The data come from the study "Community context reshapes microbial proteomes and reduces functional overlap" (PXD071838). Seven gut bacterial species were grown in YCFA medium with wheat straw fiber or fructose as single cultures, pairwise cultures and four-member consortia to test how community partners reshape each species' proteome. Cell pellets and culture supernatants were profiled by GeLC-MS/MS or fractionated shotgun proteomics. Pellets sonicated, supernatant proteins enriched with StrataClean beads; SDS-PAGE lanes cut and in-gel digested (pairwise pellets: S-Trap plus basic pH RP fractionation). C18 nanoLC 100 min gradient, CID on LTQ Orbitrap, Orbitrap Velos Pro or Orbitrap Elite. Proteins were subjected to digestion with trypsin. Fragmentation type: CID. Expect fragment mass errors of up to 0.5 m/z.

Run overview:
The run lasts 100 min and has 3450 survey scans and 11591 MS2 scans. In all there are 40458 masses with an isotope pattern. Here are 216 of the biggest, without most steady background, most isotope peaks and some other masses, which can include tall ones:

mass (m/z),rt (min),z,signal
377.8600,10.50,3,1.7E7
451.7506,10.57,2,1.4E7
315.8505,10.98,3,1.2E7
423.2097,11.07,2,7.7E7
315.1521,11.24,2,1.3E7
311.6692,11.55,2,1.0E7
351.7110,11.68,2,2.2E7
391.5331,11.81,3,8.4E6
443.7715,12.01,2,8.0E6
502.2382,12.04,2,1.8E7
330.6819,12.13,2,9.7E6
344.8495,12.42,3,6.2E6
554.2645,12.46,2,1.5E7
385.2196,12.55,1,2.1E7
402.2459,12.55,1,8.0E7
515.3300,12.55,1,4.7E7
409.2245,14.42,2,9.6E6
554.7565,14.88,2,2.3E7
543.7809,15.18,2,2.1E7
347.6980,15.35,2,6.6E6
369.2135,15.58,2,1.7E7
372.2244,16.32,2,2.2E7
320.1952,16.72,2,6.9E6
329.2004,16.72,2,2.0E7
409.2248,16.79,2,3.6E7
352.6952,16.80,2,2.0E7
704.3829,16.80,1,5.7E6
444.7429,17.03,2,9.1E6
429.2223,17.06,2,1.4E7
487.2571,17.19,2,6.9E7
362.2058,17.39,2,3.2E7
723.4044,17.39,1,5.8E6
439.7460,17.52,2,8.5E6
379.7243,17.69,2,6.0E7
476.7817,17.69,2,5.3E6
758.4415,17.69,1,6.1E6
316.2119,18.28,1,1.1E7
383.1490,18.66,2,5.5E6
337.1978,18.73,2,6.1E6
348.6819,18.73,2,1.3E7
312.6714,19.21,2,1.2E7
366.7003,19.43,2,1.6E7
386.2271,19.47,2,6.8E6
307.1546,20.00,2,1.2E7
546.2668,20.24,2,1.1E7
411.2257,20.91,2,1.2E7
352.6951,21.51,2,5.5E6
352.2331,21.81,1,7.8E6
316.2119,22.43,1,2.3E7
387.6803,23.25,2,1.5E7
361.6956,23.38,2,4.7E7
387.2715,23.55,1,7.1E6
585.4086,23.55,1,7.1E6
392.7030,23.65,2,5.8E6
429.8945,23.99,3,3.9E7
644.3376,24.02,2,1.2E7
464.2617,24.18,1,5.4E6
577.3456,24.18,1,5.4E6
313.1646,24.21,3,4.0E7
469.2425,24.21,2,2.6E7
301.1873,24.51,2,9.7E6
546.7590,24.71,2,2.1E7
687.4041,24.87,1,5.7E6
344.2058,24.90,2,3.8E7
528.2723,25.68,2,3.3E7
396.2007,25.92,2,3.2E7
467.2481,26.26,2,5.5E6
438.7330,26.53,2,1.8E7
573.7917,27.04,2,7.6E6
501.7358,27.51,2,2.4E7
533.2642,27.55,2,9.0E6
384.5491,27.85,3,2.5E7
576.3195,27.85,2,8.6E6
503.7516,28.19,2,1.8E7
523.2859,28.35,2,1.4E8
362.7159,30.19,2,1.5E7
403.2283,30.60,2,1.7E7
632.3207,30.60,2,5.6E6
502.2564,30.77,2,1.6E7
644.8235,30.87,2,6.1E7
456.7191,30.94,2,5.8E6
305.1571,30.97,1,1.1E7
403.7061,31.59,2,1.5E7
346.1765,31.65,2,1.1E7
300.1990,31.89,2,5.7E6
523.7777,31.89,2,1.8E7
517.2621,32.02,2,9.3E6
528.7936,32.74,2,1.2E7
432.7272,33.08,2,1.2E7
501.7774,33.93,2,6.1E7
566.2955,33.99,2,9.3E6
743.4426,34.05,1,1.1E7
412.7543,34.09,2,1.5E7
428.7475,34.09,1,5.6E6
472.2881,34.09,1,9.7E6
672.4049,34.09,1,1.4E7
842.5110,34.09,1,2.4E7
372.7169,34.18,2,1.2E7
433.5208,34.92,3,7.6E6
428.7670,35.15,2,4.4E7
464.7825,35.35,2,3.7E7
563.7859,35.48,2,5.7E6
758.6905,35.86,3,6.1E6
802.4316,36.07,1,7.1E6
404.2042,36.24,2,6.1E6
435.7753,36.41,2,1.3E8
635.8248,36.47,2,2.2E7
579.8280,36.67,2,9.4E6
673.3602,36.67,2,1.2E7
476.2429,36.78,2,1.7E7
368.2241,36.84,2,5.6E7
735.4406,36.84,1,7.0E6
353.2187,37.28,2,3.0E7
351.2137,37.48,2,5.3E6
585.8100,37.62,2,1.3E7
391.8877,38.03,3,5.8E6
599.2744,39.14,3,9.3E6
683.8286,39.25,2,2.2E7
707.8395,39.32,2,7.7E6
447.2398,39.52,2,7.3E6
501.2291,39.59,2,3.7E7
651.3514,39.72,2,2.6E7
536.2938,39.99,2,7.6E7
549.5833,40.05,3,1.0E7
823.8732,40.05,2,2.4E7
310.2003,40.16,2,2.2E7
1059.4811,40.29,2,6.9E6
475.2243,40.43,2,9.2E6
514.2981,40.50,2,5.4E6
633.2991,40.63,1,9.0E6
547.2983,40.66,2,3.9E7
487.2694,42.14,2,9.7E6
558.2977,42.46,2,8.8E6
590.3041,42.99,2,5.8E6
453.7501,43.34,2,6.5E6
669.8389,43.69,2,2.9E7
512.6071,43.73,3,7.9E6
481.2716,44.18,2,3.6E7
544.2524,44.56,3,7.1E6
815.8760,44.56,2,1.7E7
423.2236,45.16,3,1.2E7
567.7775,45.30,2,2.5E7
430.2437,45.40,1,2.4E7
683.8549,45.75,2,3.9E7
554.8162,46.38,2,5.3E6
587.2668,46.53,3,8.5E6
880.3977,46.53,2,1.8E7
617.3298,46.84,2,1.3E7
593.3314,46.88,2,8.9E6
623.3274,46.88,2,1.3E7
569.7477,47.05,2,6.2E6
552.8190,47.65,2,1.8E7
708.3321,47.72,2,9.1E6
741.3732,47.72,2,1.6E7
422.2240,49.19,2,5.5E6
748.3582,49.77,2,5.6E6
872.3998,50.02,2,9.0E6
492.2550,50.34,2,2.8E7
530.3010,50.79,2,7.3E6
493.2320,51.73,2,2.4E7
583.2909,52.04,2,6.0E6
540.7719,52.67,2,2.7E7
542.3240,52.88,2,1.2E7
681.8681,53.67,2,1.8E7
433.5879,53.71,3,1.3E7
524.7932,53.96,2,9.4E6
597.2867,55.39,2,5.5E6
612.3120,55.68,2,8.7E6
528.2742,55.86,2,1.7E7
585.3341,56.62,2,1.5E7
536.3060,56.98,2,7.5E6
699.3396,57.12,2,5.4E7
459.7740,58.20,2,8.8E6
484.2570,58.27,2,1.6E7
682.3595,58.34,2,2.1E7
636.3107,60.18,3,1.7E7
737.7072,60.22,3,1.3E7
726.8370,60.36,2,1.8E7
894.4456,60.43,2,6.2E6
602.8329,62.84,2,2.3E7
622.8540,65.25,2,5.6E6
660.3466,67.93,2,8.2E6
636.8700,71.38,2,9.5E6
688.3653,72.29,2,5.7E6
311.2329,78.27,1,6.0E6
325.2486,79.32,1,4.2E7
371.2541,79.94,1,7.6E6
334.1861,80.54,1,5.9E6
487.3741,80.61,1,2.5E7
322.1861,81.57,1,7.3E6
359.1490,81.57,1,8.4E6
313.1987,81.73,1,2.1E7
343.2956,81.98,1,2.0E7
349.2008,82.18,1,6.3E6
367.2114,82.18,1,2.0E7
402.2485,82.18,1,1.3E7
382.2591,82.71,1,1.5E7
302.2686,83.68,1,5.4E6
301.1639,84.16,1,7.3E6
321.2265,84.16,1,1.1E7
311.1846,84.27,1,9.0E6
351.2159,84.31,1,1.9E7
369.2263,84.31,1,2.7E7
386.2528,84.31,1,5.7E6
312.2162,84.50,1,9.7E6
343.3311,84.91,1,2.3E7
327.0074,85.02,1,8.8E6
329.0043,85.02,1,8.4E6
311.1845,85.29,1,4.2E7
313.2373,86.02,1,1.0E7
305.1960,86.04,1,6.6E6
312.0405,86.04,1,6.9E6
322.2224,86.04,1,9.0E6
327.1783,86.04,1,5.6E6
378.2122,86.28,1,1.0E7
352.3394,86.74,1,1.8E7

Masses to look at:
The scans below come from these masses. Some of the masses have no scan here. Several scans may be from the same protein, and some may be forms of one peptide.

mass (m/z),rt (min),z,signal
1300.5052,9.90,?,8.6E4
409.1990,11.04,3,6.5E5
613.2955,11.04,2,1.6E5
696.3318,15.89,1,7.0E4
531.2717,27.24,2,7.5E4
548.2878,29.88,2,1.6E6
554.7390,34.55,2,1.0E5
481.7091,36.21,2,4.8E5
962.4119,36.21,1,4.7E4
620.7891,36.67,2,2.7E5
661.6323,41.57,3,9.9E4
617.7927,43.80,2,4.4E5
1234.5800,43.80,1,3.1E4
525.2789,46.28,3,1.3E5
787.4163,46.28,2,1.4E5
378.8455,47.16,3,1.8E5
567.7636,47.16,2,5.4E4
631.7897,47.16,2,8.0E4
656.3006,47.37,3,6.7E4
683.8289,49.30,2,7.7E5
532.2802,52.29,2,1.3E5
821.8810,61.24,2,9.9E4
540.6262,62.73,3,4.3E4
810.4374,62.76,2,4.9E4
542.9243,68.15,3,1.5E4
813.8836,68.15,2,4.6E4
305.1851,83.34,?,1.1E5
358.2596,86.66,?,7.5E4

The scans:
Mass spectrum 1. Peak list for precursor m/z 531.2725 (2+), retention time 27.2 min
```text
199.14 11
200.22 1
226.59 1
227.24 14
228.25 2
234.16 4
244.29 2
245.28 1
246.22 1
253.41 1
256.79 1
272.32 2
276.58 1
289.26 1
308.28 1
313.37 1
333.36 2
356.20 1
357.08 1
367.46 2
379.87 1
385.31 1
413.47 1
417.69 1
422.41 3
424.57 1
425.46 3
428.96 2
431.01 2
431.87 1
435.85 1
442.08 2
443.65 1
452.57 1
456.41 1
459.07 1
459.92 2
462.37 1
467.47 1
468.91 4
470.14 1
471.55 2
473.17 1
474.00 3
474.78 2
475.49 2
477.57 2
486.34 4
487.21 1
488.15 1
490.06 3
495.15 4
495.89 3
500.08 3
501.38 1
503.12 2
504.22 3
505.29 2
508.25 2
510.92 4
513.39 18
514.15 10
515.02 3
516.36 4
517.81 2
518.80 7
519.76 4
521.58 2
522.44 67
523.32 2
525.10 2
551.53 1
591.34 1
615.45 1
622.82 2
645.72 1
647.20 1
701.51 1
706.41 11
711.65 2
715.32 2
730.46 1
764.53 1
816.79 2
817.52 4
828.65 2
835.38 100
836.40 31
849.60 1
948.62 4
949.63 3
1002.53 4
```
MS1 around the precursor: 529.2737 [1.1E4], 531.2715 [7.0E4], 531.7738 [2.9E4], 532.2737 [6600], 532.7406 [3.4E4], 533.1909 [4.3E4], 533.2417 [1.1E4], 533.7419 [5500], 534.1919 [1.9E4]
Putative peptide: IIEDEEVSK
Estimated confidence: almost certain
From: Ig-like domain (Group 3) (SAMN02745229_03264, A0A1M6C3D4, Butyrivibrio fibrisolvens)
Peak annotations: a2 199.14; b2 227.24; y2 234.16; prec-H2O^2 522.44; y6 706.41; y7-H2O 817.52; y7 835.38; y7 iso1 836.40; y8 948.62; y8 iso1 949.63

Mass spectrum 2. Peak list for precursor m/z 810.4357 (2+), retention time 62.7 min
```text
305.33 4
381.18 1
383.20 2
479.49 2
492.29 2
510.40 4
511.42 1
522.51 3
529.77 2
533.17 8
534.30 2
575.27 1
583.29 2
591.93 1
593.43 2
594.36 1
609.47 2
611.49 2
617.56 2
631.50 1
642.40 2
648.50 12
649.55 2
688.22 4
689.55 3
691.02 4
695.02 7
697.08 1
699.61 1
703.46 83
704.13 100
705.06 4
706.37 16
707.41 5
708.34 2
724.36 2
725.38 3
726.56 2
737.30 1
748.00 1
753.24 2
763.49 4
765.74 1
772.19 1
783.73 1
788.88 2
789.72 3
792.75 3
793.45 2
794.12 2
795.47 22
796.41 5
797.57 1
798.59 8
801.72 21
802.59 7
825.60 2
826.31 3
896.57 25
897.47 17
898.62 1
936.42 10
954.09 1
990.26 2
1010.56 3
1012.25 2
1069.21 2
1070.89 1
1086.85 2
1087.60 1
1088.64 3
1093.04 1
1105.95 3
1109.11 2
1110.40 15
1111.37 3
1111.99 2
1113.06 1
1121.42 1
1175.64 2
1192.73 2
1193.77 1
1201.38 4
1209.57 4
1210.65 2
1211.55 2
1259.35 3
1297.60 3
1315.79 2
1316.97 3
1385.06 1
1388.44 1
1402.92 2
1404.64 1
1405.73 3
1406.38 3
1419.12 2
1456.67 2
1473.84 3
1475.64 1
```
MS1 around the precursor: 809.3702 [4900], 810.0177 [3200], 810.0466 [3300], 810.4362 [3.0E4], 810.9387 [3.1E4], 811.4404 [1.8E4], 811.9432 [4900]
Putative peptide: TIPVVTITFDNNSAK
Estimated confidence: almost certain
From: Ig-like domain (Group 3) (SAMN02745229_03264, A0A1M6C3D4, Butyrivibrio fibrisolvens)
Peak annotations: y3 305.33; b5 510.40; b5 iso1 511.42; y5 533.17; y5 iso1 534.30; b6 611.49; y6 648.50; y6 iso1 649.55; y13^2 703.46; b7-H2O 706.37; b7-H2O iso1 707.41; b7 724.36; y7 795.47; y7 iso1 796.41; prec-H2O^2 801.72; b8 825.60; y8 896.57; y8 iso1 897.47; y10 1110.40; y10 iso1 1111.37; y11 1209.57; y11 iso1 1210.65; b12-H2O 1297.60; b13 1402.92; y13 1405.73; b14 1473.84

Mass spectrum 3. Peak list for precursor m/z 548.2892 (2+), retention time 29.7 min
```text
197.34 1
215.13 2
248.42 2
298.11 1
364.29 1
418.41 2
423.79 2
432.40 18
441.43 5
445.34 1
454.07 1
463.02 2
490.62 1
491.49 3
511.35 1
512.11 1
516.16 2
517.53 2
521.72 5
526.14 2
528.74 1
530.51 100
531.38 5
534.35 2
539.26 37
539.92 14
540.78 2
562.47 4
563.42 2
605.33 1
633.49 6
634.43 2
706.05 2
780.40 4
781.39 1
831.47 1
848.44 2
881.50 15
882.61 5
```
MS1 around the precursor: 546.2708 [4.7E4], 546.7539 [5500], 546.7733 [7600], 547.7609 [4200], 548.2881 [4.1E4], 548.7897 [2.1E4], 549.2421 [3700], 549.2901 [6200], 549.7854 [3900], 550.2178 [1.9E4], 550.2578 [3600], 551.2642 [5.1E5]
Putative peptide: LTTFAANETK
Estimated confidence: almost certain
From: Ig-like domain (Group 3) (SAMN02745229_03264, A0A1M6C3D4, Butyrivibrio fibrisolvens)
Peak annotations: b2 215.13; y8-H2O^2 432.40; y8^2 441.43; y4 491.49; prec-H2O^2 539.26; y5 562.47; y5 iso1 563.42; y6 633.49; y6 iso1 634.43; y7 780.40; y7 iso1 781.39; y8 881.50; y8 iso1 882.61

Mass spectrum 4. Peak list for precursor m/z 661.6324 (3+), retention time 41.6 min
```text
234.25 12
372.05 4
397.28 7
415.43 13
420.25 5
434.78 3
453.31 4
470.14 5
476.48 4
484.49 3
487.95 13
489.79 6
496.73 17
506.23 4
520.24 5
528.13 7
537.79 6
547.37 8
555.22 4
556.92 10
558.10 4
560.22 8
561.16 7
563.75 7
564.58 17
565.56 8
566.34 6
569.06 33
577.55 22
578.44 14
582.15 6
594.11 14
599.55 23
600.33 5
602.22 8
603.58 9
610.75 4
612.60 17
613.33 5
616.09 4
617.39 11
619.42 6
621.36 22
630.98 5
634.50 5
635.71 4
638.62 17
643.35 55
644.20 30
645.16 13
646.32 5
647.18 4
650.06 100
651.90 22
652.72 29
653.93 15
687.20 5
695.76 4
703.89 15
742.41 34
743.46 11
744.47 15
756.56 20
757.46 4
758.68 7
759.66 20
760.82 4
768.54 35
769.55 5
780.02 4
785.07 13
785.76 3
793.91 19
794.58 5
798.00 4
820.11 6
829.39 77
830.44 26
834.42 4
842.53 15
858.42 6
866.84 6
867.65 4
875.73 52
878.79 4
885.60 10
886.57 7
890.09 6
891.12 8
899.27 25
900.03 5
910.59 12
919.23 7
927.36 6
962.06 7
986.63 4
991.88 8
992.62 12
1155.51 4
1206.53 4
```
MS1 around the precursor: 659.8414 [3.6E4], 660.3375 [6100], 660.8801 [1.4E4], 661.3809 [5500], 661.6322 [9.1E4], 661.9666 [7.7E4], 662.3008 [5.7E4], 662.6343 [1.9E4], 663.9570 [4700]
Putative peptide: ADNFEKDGNYSVM[+15.9949]VYSK
Estimated confidence: almost certain
From: Ig-like domain (Group 3) (SAMN02745229_03264, A0A1M6C3D4, Butyrivibrio fibrisolvens)
Peak annotations: y2 234.25; y3 397.28; y7^2 415.43; b5-NH3 560.22; b10-H2O^2 569.06; b11^2 621.36; y5 643.35; y5 iso1 644.20; y12^2 703.89; y6 742.41; y6 iso1 743.46; b13^2 744.47; y13^2 768.54; b14-H2O^2 785.07; b14^2 793.91; y7 829.39; y7 iso1 830.44; b15^2 875.73; y15^2 899.27; y8 992.62

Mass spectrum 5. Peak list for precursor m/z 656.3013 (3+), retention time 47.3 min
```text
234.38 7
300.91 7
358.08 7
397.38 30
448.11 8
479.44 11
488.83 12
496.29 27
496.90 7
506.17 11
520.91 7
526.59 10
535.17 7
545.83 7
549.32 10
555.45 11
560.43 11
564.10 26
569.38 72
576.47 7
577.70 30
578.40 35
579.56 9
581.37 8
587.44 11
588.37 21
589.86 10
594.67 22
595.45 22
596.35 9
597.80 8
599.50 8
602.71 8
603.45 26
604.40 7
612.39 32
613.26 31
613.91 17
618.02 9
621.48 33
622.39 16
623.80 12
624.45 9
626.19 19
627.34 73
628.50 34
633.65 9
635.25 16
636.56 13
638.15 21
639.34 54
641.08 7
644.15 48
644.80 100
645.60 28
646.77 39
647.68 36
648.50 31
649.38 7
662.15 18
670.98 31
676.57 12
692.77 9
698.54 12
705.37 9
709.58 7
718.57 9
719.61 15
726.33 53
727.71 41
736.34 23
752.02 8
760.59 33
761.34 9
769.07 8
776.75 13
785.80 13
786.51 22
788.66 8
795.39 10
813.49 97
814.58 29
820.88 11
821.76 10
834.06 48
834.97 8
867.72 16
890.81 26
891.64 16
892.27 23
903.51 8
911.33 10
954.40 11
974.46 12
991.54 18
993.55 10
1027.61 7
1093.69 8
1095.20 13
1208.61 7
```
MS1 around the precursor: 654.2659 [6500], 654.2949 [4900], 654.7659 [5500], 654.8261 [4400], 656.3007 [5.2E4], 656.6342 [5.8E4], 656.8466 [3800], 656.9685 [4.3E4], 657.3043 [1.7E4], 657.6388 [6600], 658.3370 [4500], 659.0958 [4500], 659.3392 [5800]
Relative to scan 4, the neutral mass is about 15.99 Da lighter. The peaks in common include that scan's b11^2, y2 and y3. Moved by the same mass, divided by the ion's charge: scan 4's b13^2 to 736.34, b14^2 to 785.80, b15^2 to 867.72, y5 to 627.34, y6 to 726.33.
Putative peptide: ADNFEKDGNYSVMVYSK
Estimated confidence: almost certain
From: Ig-like domain (Group 3) (SAMN02745229_03264, A0A1M6C3D4, Butyrivibrio fibrisolvens)
Peak annotations: y2 234.38; y3 397.38; b4 448.11; y8^2 488.83; y4 or b9^2 496.29; y9^2 545.83; b10^2 577.70; b11-H2O^2 612.39; b11^2 621.48; y5 627.34; y5 iso1 628.50; b12^2 670.98; b6 705.37; y6 726.33; b13^2 736.34; y13^2 760.59; b14^2 785.80; y7 813.49; y7 iso1 814.58; y14^2 834.06; b15^2 867.72; y15^2 890.81; b16^2 911.33; b9 991.54

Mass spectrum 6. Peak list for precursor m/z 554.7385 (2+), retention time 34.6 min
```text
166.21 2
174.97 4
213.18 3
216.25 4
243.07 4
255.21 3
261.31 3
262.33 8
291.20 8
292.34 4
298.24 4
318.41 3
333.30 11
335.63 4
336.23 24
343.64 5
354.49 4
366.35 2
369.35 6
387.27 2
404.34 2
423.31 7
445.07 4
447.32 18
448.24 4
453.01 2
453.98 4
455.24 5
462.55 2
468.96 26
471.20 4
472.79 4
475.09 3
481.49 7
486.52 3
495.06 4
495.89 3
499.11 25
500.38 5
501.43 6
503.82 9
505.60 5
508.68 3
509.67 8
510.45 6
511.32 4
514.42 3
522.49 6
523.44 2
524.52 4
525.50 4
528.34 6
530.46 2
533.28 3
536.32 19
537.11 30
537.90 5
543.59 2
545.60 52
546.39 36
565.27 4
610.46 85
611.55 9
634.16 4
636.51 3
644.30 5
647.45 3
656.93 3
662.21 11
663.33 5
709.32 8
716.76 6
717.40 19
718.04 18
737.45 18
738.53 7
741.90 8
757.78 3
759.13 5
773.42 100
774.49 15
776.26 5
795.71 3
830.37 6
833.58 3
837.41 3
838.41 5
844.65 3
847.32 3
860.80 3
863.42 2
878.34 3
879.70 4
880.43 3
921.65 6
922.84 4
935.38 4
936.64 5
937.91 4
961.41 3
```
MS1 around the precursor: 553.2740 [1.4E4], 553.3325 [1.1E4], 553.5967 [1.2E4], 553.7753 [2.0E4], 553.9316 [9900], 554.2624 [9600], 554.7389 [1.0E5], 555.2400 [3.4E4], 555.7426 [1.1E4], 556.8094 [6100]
Putative peptide: N[+0.9840]GYYYNASR
Estimated confidence: almost certain
From: Ig-like domain (Group 3) (SAMN02745229_03264, A0A1M6C3D4, Butyrivibrio fibrisolvens)
Peak annotations: y2 262.33; y3 333.30; b3 336.23; y4 447.32; y4 iso1 448.24; y7^2 468.96; b4 499.11; prec-H2O^2 545.60; y5 610.46; y5 iso1 611.55; b5-H2O 644.30; b5 662.21; b5 iso1 663.33; y6 773.42; y6 iso1 774.49; b7-NH3 830.37; b7 847.32

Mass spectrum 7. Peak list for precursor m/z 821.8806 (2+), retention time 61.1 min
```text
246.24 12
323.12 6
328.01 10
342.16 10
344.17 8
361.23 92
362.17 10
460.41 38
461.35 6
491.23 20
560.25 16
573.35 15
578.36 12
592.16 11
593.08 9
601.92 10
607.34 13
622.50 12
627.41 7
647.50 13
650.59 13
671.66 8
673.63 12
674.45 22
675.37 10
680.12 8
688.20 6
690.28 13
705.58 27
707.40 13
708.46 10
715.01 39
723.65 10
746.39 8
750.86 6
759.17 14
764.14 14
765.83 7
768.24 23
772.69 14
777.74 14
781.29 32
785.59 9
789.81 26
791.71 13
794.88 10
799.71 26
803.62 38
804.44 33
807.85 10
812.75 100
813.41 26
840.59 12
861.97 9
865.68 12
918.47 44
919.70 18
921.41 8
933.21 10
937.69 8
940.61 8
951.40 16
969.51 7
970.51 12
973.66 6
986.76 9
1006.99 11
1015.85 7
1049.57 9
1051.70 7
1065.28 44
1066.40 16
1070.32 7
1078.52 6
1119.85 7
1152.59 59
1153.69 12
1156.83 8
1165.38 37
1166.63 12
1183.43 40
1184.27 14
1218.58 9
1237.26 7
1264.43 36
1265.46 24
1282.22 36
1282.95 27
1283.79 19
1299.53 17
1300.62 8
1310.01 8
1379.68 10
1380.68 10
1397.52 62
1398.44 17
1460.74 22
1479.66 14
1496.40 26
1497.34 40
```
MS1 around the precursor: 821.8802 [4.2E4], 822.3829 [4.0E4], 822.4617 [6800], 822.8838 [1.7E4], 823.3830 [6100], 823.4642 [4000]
Putative peptide: VDEM[+15.9949]SFDETLVDVK
Estimated confidence: almost certain
From: Ig-like domain (Group 3) (SAMN02745229_03264, A0A1M6C3D4, Butyrivibrio fibrisolvens)
Peak annotations: y2 246.24; b3 344.17; y3 361.23; y3 iso1 362.17; y4 460.41; y4 iso1 461.35; b4 491.23; b5-H2O 560.25; y5 573.35; b5 578.36; y11^2 650.59; y6 674.45; y6 iso1 675.37; b6-H2O 707.40; y12^2 715.01; y7 803.62; prec-H2O^2 812.75; y8 918.47; b8-H2O 951.40; b8 969.51; y9 1065.28; y9 iso1 1066.40; b9 1070.32; y10 1152.59; y10 iso1 1153.69; b10-H2O 1165.38; b10 1183.43; b10 iso1 1184.27; y11 1299.53; y11 iso1 1300.62; b12-H2O 1379.68; b12-H2O iso1 1380.68; b12 1397.52; b12 iso1 1398.44

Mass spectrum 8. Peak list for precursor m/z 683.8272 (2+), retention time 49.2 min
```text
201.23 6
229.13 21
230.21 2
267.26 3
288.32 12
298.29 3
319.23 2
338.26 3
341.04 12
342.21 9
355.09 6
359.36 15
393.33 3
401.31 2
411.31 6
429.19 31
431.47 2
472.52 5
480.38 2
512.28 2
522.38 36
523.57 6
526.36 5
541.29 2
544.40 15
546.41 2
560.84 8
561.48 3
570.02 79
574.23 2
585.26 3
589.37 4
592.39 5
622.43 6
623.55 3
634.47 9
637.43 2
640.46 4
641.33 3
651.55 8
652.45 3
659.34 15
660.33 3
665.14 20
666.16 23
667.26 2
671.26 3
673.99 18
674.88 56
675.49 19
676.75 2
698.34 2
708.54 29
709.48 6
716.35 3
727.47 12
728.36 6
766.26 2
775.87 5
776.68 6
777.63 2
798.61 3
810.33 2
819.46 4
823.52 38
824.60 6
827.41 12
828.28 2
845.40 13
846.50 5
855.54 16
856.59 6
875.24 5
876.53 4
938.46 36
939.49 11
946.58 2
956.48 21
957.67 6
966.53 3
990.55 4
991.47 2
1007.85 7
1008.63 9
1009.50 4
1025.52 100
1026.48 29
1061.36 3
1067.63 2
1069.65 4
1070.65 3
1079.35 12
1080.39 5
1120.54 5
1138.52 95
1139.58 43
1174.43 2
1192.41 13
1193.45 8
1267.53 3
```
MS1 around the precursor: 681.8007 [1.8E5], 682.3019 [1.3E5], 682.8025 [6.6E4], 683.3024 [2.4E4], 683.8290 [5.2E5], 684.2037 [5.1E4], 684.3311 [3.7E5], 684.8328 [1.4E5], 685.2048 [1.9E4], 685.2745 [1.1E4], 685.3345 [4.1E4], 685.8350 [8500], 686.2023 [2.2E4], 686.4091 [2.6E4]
Putative peptide: VELSDDGEYALR
Estimated confidence: almost certain
From: Ig-like domain (Group 3) (SAMN02745229_03264, A0A1M6C3D4, Butyrivibrio fibrisolvens)
Peak annotations: a2 201.23; b2 229.13; y2 288.32; y3 359.36; a4 401.31; b4-H2O 411.31; b4 429.19; y4 522.38; y4 iso1 523.57; b5-H2O 526.36; b5 544.40; y10-H2O^2 560.84; y10^2 570.02; y11^2 or y5-NH3 634.47; y5 651.55; y5 iso1 652.45; b6 659.34; b6 iso1 660.33; prec-H2O^2 674.88; b7-H2O 698.34; y6 708.54; y6 iso1 709.48; b7 716.35; y7 823.52; y7 iso1 824.60; b8-H2O 827.41; b8-H2O iso1 828.28; b8 845.40; b8 iso1 846.50; y8 938.46; y8 iso1 939.49; b9-H2O 990.55; b9 1008.63; b9 iso1 1009.50; y9 1025.52; y9 iso1 1026.48; b10 1079.35; b10 iso1 1080.39; y10-H2O 1120.54; y10 1138.52; y10 iso1 1139.58; b11 1192.41; b11 iso1 1193.45; y11 1267.53

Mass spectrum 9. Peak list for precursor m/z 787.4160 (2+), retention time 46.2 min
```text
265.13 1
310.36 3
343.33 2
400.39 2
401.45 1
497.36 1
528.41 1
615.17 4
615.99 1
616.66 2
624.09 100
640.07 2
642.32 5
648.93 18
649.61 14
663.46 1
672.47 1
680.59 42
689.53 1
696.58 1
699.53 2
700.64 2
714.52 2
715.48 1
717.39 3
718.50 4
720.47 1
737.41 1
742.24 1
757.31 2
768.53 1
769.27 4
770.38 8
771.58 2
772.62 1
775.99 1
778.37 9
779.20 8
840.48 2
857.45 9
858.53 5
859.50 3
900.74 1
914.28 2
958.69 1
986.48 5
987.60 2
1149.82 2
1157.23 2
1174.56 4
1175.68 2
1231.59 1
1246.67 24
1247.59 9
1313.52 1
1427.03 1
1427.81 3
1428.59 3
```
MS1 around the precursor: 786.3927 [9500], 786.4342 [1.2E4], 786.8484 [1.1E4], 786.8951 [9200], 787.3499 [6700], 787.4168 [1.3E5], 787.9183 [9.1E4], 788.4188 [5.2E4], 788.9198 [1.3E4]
Putative peptide: ITLPYESQNQGPVK
Estimated confidence: almost certain
From: Ig-like domain (Group 3) (SAMN02745229_03264, A0A1M6C3D4, Butyrivibrio fibrisolvens)
Peak annotations: b3-H2O 310.36; y4 400.39; y11^2 624.09; y6 642.32; y12^2 680.59; b6 717.39; y7 770.38; y7 iso1 771.58; prec-H2O^2 778.37; y8 857.45; y8 iso1 858.53; y9 986.48; y9 iso1 987.60; b10 1174.56; b10 iso1 1175.68; b11 1231.59; y11 1246.67; y11 iso1 1247.59; b13 1427.81

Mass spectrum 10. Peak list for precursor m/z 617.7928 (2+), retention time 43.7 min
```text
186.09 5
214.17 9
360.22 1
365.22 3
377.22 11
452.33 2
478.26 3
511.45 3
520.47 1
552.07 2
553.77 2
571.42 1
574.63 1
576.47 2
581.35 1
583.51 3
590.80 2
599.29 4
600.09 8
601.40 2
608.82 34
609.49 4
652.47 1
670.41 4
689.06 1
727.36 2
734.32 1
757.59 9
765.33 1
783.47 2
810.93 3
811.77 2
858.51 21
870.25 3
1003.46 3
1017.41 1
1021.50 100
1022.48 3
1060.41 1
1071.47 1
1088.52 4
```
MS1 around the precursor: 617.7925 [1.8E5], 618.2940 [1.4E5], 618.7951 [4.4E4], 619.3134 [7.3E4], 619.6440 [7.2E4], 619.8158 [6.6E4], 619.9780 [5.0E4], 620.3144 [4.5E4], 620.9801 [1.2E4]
Putative peptide: NVYTSSMSFAK
Estimated confidence: almost certain
From: Ig-like domain (Group 3) (SAMN02745229_03264, A0A1M6C3D4, Butyrivibrio fibrisolvens)
Peak annotations: a2 186.09; b2 214.17; b3-NH3 360.22; y3 365.22; b3 377.22; y4 452.33; b4 478.26; y9^2 511.45; y5 583.51; prec-H2O^2 608.82; y6 670.41; y7 757.59; b7-H2O 765.33; y8 858.51; y9-H2O 1003.46; y9 1021.50; y9 iso1 1022.48; b10 1088.52

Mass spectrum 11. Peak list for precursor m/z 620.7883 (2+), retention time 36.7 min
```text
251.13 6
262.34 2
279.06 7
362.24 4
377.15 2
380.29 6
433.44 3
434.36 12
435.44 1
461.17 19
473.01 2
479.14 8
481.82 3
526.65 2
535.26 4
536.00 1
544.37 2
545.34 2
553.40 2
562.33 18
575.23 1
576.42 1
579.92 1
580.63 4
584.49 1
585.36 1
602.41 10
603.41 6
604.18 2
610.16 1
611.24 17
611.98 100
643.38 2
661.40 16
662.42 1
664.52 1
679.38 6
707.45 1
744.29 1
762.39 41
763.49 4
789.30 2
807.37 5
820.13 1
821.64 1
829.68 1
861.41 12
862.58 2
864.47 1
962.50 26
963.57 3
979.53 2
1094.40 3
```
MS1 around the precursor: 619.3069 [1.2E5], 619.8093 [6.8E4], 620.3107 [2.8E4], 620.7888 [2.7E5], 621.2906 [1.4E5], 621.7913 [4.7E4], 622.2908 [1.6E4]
Putative peptide: DYTVTVQGDDK
Estimated confidence: almost certain
From: Ig-like domain (Group 3) (SAMN02745229_03264, A0A1M6C3D4, Butyrivibrio fibrisolvens)
Peak annotations: a2 251.13; y2 262.34; b2 279.06; b3-H2O 362.24; b3 380.29; y4 434.36; y4 iso1 435.44; b4-H2O 461.17; b4 479.14; y9^2 481.82; y5-H2O 544.37; y5 or b5-H2O 562.33; prec-H2O^2 611.98; y6 661.40; y6 iso1 662.42; b6 679.38; y7 762.39; y7 iso1 763.49; b7-H2O 789.30; b7 807.37; y8 861.41; y8 iso1 862.58; y9 962.50; y9 iso1 963.57; b10 1094.40

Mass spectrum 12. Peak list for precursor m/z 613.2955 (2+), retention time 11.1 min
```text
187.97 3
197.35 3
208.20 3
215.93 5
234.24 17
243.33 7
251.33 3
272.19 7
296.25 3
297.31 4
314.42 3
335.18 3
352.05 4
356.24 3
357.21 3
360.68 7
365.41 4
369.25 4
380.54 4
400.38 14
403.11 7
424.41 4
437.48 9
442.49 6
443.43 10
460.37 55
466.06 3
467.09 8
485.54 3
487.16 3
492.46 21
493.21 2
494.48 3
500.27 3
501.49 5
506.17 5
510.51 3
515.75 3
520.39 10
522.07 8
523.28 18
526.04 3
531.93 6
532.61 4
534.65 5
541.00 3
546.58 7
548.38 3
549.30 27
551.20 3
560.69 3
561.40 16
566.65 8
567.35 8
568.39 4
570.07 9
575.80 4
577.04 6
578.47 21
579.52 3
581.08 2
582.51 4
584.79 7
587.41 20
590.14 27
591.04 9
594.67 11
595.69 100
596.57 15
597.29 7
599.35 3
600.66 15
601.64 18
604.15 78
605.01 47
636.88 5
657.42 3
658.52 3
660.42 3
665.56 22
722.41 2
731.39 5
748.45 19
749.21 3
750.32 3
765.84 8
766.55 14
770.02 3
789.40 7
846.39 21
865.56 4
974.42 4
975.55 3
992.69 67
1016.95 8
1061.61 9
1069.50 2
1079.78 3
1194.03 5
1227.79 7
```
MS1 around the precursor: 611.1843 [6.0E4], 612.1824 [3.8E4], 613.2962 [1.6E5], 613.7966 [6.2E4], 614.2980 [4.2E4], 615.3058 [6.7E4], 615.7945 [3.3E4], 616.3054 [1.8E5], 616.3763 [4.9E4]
Putative peptide: GANHGEVTPESK
Estimated confidence: almost certain
From: Ig-like domain (Group 3) (SAMN02745229_03264, A0A1M6C3D4, Butyrivibrio fibrisolvens)
Peak annotations: y2 234.24; b3 243.33; b5 437.48; y4-NH3 443.43; y4 460.37; y9^2 492.46; b6-H2O 548.38; b6-NH3 or y10^2 549.30; y5 561.40; prec-H2O^2 604.15; y6 660.42; b7 665.56; b8-H2O 748.45; b8 766.55; y8 or b9-NH3 846.39; b10 992.69; b11-H2O 1061.61

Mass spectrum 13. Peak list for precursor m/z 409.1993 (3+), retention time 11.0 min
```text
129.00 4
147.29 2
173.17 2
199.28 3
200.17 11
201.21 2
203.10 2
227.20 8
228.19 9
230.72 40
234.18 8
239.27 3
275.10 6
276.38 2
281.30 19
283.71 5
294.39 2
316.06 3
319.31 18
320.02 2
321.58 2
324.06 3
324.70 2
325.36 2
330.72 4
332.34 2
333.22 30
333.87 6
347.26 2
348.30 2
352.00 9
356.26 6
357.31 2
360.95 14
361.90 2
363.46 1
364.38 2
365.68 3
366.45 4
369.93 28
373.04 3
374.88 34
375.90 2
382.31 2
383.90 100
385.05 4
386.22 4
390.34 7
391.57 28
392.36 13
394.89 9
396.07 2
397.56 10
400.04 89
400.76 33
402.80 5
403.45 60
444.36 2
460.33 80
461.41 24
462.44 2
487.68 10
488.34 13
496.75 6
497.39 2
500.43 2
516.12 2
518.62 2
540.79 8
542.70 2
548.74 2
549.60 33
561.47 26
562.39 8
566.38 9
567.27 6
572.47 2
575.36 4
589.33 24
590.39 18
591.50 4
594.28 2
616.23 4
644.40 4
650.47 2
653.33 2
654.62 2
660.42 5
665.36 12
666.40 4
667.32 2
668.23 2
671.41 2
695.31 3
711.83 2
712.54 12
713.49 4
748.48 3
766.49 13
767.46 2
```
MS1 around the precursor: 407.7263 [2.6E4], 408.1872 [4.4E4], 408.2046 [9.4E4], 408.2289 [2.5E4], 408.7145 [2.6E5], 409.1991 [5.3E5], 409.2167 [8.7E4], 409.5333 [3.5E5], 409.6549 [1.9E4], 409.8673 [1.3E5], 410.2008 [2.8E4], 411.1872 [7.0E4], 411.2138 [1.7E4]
Same neutral mass as scan 12, in a different charge state and at about the same time. Shared peaks include that scan's b7, b8, y2, y4, y5 and y6.
Putative peptide: GANHGEVTPESK
Estimated confidence: almost certain
From: Ig-like domain (Group 3) (SAMN02745229_03264, A0A1M6C3D4, Butyrivibrio fibrisolvens)
Peak annotations: y4^2 230.72; y2 234.18; y5^2 281.30; b7^2 333.22; b8-H2O^2 374.88; b8^2 383.90; prec-H2O^3 403.45; y4 460.33; y4 iso1 461.41; y10^2 549.60; y5 561.47; y5 iso1 562.39; b6 566.38; y6 660.42; b7 665.36; b7 iso1 666.40; b8 766.49; b8 iso1 767.46

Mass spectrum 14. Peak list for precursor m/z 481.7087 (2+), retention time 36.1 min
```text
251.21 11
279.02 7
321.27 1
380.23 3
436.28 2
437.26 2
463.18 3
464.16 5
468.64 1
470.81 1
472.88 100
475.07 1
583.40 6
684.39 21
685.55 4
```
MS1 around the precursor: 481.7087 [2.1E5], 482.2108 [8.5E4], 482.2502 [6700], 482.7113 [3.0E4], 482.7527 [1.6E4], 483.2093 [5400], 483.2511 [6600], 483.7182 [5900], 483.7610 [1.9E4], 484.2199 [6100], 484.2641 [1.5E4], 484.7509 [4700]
Putative peptide: DYTFDSSK
Estimated confidence: almost certain
From: Ig-like domain (Group 3) (SAMN02745229_03264, A0A1M6C3D4, Butyrivibrio fibrisolvens)
Peak annotations: a2 251.21; y3 321.27; b3 380.23; prec-H2O^2 472.88; y5 583.40; y6 684.39; y6 iso1 685.55

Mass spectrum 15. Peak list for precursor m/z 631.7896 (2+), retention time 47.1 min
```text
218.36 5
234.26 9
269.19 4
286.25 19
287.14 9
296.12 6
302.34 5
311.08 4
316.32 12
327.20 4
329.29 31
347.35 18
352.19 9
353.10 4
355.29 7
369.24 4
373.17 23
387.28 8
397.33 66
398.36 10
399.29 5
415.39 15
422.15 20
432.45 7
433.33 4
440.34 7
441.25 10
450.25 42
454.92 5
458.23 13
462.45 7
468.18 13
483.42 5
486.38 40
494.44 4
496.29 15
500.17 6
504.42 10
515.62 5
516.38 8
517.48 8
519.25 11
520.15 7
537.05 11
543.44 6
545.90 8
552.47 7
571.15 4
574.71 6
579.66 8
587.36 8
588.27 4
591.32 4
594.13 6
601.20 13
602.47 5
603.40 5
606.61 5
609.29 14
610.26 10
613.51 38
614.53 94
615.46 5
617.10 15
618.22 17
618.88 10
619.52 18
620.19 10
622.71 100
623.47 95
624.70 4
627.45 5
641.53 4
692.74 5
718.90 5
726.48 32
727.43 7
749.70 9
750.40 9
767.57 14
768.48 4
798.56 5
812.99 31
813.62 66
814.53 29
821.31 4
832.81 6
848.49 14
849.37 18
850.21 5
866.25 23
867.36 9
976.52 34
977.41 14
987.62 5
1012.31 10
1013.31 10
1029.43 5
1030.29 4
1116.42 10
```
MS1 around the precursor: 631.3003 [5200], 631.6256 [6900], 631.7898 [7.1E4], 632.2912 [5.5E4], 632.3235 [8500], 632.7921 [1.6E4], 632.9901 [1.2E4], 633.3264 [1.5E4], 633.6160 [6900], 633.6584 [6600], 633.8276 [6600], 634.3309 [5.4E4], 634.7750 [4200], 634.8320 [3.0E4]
Compared with scan 5, this peptide measures about 704.32 Da lighter. Shared peaks include scan 5's y2, y3, y5, y6, y7 and y9^2.
Putative peptide: DGNYSVMVYSK
Estimated confidence: almost certain
From: Ig-like domain (Group 3) (SAMN02745229_03264, A0A1M6C3D4, Butyrivibrio fibrisolvens)
Peak annotations: y2 234.26; b3-H2O 269.19; y3 397.33; y3 iso1 398.36; a4 422.15; b4 450.25; y4 496.29; b5-H2O 519.25; y9-H2O^2 or b5 537.05; y9^2 545.90; y5-H2O 609.29; b6-H2O 618.22; prec-H2O^2 622.71; y5 627.45; y6 726.48; y6 iso1 727.43; b7-NH3 750.40; y7 813.62; y7 iso1 814.53; b8-H2O 848.49; b8-NH3 849.37; b8-NH3 iso1 850.21; b8 866.25; b8 iso1 867.36; y8 976.52; y8 iso1 977.41; b9 1029.43; b9 iso1 1030.29; b10 1116.42

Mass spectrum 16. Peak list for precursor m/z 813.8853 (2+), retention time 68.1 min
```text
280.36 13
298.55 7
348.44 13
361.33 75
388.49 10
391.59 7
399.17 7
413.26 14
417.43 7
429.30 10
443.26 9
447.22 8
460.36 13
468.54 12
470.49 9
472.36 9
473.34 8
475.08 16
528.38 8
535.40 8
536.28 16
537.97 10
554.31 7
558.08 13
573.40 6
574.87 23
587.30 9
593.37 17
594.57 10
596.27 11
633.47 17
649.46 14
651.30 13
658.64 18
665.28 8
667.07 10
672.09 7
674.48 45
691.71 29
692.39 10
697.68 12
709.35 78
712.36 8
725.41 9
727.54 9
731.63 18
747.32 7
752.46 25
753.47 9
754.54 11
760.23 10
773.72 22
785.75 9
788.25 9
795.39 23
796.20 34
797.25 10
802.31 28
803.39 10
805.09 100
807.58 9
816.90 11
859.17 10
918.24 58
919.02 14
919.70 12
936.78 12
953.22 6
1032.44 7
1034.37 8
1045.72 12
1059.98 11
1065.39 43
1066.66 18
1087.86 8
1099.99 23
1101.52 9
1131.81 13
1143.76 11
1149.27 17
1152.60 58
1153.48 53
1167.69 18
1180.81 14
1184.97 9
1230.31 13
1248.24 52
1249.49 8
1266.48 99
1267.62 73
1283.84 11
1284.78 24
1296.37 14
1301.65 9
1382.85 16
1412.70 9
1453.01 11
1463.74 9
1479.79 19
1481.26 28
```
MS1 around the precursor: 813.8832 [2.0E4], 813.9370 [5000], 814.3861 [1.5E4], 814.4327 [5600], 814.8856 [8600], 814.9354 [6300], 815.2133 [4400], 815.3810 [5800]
Compared with scan 7, the neutral mass is about 15.99 Da lighter. The peaks in common include scan 7's y3, y4, y5, y6, y8, y9 and y10. Moved by the same mass: that scan's b4 to 475.08, b8 to 953.22, b10 to 1167.69, y11 to 1283.84.
Putative peptide: VDEMSFDETLVDVK
Estimated confidence: almost certain
From: Ig-like domain (Group 3) (SAMN02745229_03264, A0A1M6C3D4, Butyrivibrio fibrisolvens)
Peak annotations: y3 361.33; y4-NH3 443.26; a4 447.22; y4 460.36; b4 475.08; y5 573.40; y6 674.48; b6 709.35; prec-H2O^2 805.09; y8 918.24; b8 953.22; y9 1065.39; y10 1152.60; y10 iso1 1153.48; b10 1167.69; b11 1266.48; b11 iso1 1267.62; y11 1283.84; y12 1412.70

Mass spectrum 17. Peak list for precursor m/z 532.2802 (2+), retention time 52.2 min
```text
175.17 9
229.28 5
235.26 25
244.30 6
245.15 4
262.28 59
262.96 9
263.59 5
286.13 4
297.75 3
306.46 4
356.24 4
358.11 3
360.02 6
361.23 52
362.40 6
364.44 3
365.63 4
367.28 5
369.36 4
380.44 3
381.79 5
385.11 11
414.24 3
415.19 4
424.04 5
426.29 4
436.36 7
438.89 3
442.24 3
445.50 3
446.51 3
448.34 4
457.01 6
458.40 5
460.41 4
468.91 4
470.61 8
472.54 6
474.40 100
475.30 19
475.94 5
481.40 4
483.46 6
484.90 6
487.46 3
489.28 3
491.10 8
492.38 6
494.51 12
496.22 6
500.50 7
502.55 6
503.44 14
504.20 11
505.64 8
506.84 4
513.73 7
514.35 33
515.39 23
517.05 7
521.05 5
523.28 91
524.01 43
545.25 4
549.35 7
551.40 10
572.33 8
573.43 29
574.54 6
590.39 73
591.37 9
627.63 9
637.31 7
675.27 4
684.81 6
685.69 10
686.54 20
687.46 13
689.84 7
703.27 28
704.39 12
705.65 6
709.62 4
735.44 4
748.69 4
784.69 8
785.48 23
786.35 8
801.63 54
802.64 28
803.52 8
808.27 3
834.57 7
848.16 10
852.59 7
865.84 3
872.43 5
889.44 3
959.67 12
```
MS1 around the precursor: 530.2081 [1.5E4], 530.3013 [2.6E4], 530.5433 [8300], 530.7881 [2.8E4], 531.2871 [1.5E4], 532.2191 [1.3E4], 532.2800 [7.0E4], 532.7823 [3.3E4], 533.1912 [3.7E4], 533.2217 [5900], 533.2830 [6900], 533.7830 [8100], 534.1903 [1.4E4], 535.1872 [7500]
Putative peptide: DFNNVLVSR
Estimated confidence: almost certain
From: Ig-like domain (Group 3) (SAMN02745229_03264, A0A1M6C3D4, Butyrivibrio fibrisolvens)
Peak annotations: y1 175.17; a2 235.26; y2 262.28; y3 361.23; y3 iso1 362.40; y4 474.40; y4 iso1 475.30; prec-H2O^2 523.28; b5-H2O 572.33; y5 573.43; y5 iso1 574.54; b5 590.39; b5 iso1 591.37; y6 687.46; b7-NH3 785.48; b7-NH3 iso1 786.35; y7 801.63; y7 iso1 802.64; b8 889.44

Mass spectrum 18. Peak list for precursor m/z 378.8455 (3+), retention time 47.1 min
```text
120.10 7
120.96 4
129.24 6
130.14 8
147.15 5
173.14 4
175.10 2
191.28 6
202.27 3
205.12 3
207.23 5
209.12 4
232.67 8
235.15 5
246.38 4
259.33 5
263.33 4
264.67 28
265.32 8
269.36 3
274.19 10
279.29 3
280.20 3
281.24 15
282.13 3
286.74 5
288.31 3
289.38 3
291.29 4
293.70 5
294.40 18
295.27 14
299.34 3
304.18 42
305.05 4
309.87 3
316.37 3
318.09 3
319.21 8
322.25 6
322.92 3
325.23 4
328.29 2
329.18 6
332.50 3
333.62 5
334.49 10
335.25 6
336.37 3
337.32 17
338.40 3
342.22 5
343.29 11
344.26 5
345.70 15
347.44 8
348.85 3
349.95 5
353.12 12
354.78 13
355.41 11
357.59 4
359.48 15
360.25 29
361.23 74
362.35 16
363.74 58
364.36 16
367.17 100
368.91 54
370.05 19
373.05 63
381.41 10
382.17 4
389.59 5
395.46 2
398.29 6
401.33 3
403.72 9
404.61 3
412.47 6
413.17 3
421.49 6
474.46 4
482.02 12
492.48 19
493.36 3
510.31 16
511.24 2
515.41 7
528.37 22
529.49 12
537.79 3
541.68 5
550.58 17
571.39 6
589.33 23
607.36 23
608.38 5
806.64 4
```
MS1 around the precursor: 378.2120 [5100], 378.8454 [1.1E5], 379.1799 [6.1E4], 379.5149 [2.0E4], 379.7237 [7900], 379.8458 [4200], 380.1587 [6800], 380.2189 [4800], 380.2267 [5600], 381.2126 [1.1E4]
Putative peptide: DGRYDFSFK
Estimated confidence: almost certain
From: Ig-like domain (Group 3) (SAMN02745229_03264, A0A1M6C3D4, Butyrivibrio fibrisolvens)
Peak annotations: y1-NH3 130.14; y1 147.15; b2 173.14; y4^2 264.67; y2 294.40; b5^2 304.18; y3-NH3 364.36; b6-H2O^2 368.91; prec-H2O^3 373.05; y3 381.41; y6^2 403.72; y7^2 482.02; b4 492.48; b4 iso1 493.36; y8^2 or y4-H2O 510.31; y4 528.37; b5-H2O 589.33; b5 607.36; b5 iso1 608.38; y6 806.64

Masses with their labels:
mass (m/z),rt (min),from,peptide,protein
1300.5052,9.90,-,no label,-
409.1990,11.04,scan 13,GANHGEVTPESK,Ig-like domain (Group 3) (A0A1M6C3D4)
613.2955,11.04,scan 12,GANHGEVTPESK,Ig-like domain (Group 3) (A0A1M6C3D4)
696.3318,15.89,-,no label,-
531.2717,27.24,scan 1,IIEDEEVSK,Ig-like domain (Group 3) (A0A1M6C3D4)
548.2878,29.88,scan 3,LTTFAANETK,Ig-like domain (Group 3) (A0A1M6C3D4)
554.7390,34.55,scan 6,N[+0.9840]GYYYNASR,Ig-like domain (Group 3) (A0A1M6C3D4)
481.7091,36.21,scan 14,DYTFDSSK,Ig-like domain (Group 3) (A0A1M6C3D4)
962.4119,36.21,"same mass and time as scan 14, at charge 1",DYTFDSSK,Ig-like domain (Group 3) (A0A1M6C3D4)
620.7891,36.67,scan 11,DYTVTVQGDDK,Ig-like domain (Group 3) (A0A1M6C3D4)
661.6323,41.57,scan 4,ADNFEKDGNYSVM[+15.9949]VYSK,Ig-like domain (Group 3) (A0A1M6C3D4)
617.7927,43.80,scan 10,NVYTSSMSFAK,Ig-like domain (Group 3) (A0A1M6C3D4)
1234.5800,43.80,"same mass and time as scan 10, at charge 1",NVYTSSMSFAK,Ig-like domain (Group 3) (A0A1M6C3D4)
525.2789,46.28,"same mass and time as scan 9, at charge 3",ITLPYESQNQGPVK,Ig-like domain (Group 3) (A0A1M6C3D4)
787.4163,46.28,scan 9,ITLPYESQNQGPVK,Ig-like domain (Group 3) (A0A1M6C3D4)
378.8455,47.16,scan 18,DGRYDFSFK,Ig-like domain (Group 3) (A0A1M6C3D4)
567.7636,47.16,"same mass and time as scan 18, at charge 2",DGRYDFSFK,Ig-like domain (Group 3) (A0A1M6C3D4)
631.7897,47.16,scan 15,DGNYSVMVYSK,Ig-like domain (Group 3) (A0A1M6C3D4)
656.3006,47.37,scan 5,ADNFEKDGNYSVMVYSK,Ig-like domain (Group 3) (A0A1M6C3D4)
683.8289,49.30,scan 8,VELSDDGEYALR,Ig-like domain (Group 3) (A0A1M6C3D4)
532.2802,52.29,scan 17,DFNNVLVSR,Ig-like domain (Group 3) (A0A1M6C3D4)
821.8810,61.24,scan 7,VDEM[+15.9949]SFDETLVDVK,Ig-like domain (Group 3) (A0A1M6C3D4)
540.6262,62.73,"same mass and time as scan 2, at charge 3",TIPVVTITFDNNSAK,Ig-like domain (Group 3) (A0A1M6C3D4)
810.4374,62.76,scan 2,TIPVVTITFDNNSAK,Ig-like domain (Group 3) (A0A1M6C3D4)
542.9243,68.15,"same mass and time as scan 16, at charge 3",VDEMSFDETLVDVK,Ig-like domain (Group 3) (A0A1M6C3D4)
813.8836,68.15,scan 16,VDEMSFDETLVDVK,Ig-like domain (Group 3) (A0A1M6C3D4)
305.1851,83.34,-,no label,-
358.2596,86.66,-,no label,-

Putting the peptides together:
- Scans 1, 2, 3, 4, 5, 6, 7, 8, 9, 10, 11, 12, 13, 14, 15, 16, 17 and 18: 15 peptides of Ig-like domain (Group 3) (SAMN02745229_03264, A0A1M6C3D4, Butyrivibrio fibrisolvens). These scans cover residues 541-554, 791-802, 826-849, 857-864, 898-906, 957-970, 986-1006, 1078-1089, 1195-1205, 1216-1232, 1345-1353 and 1358-1366 of its 1418 residues.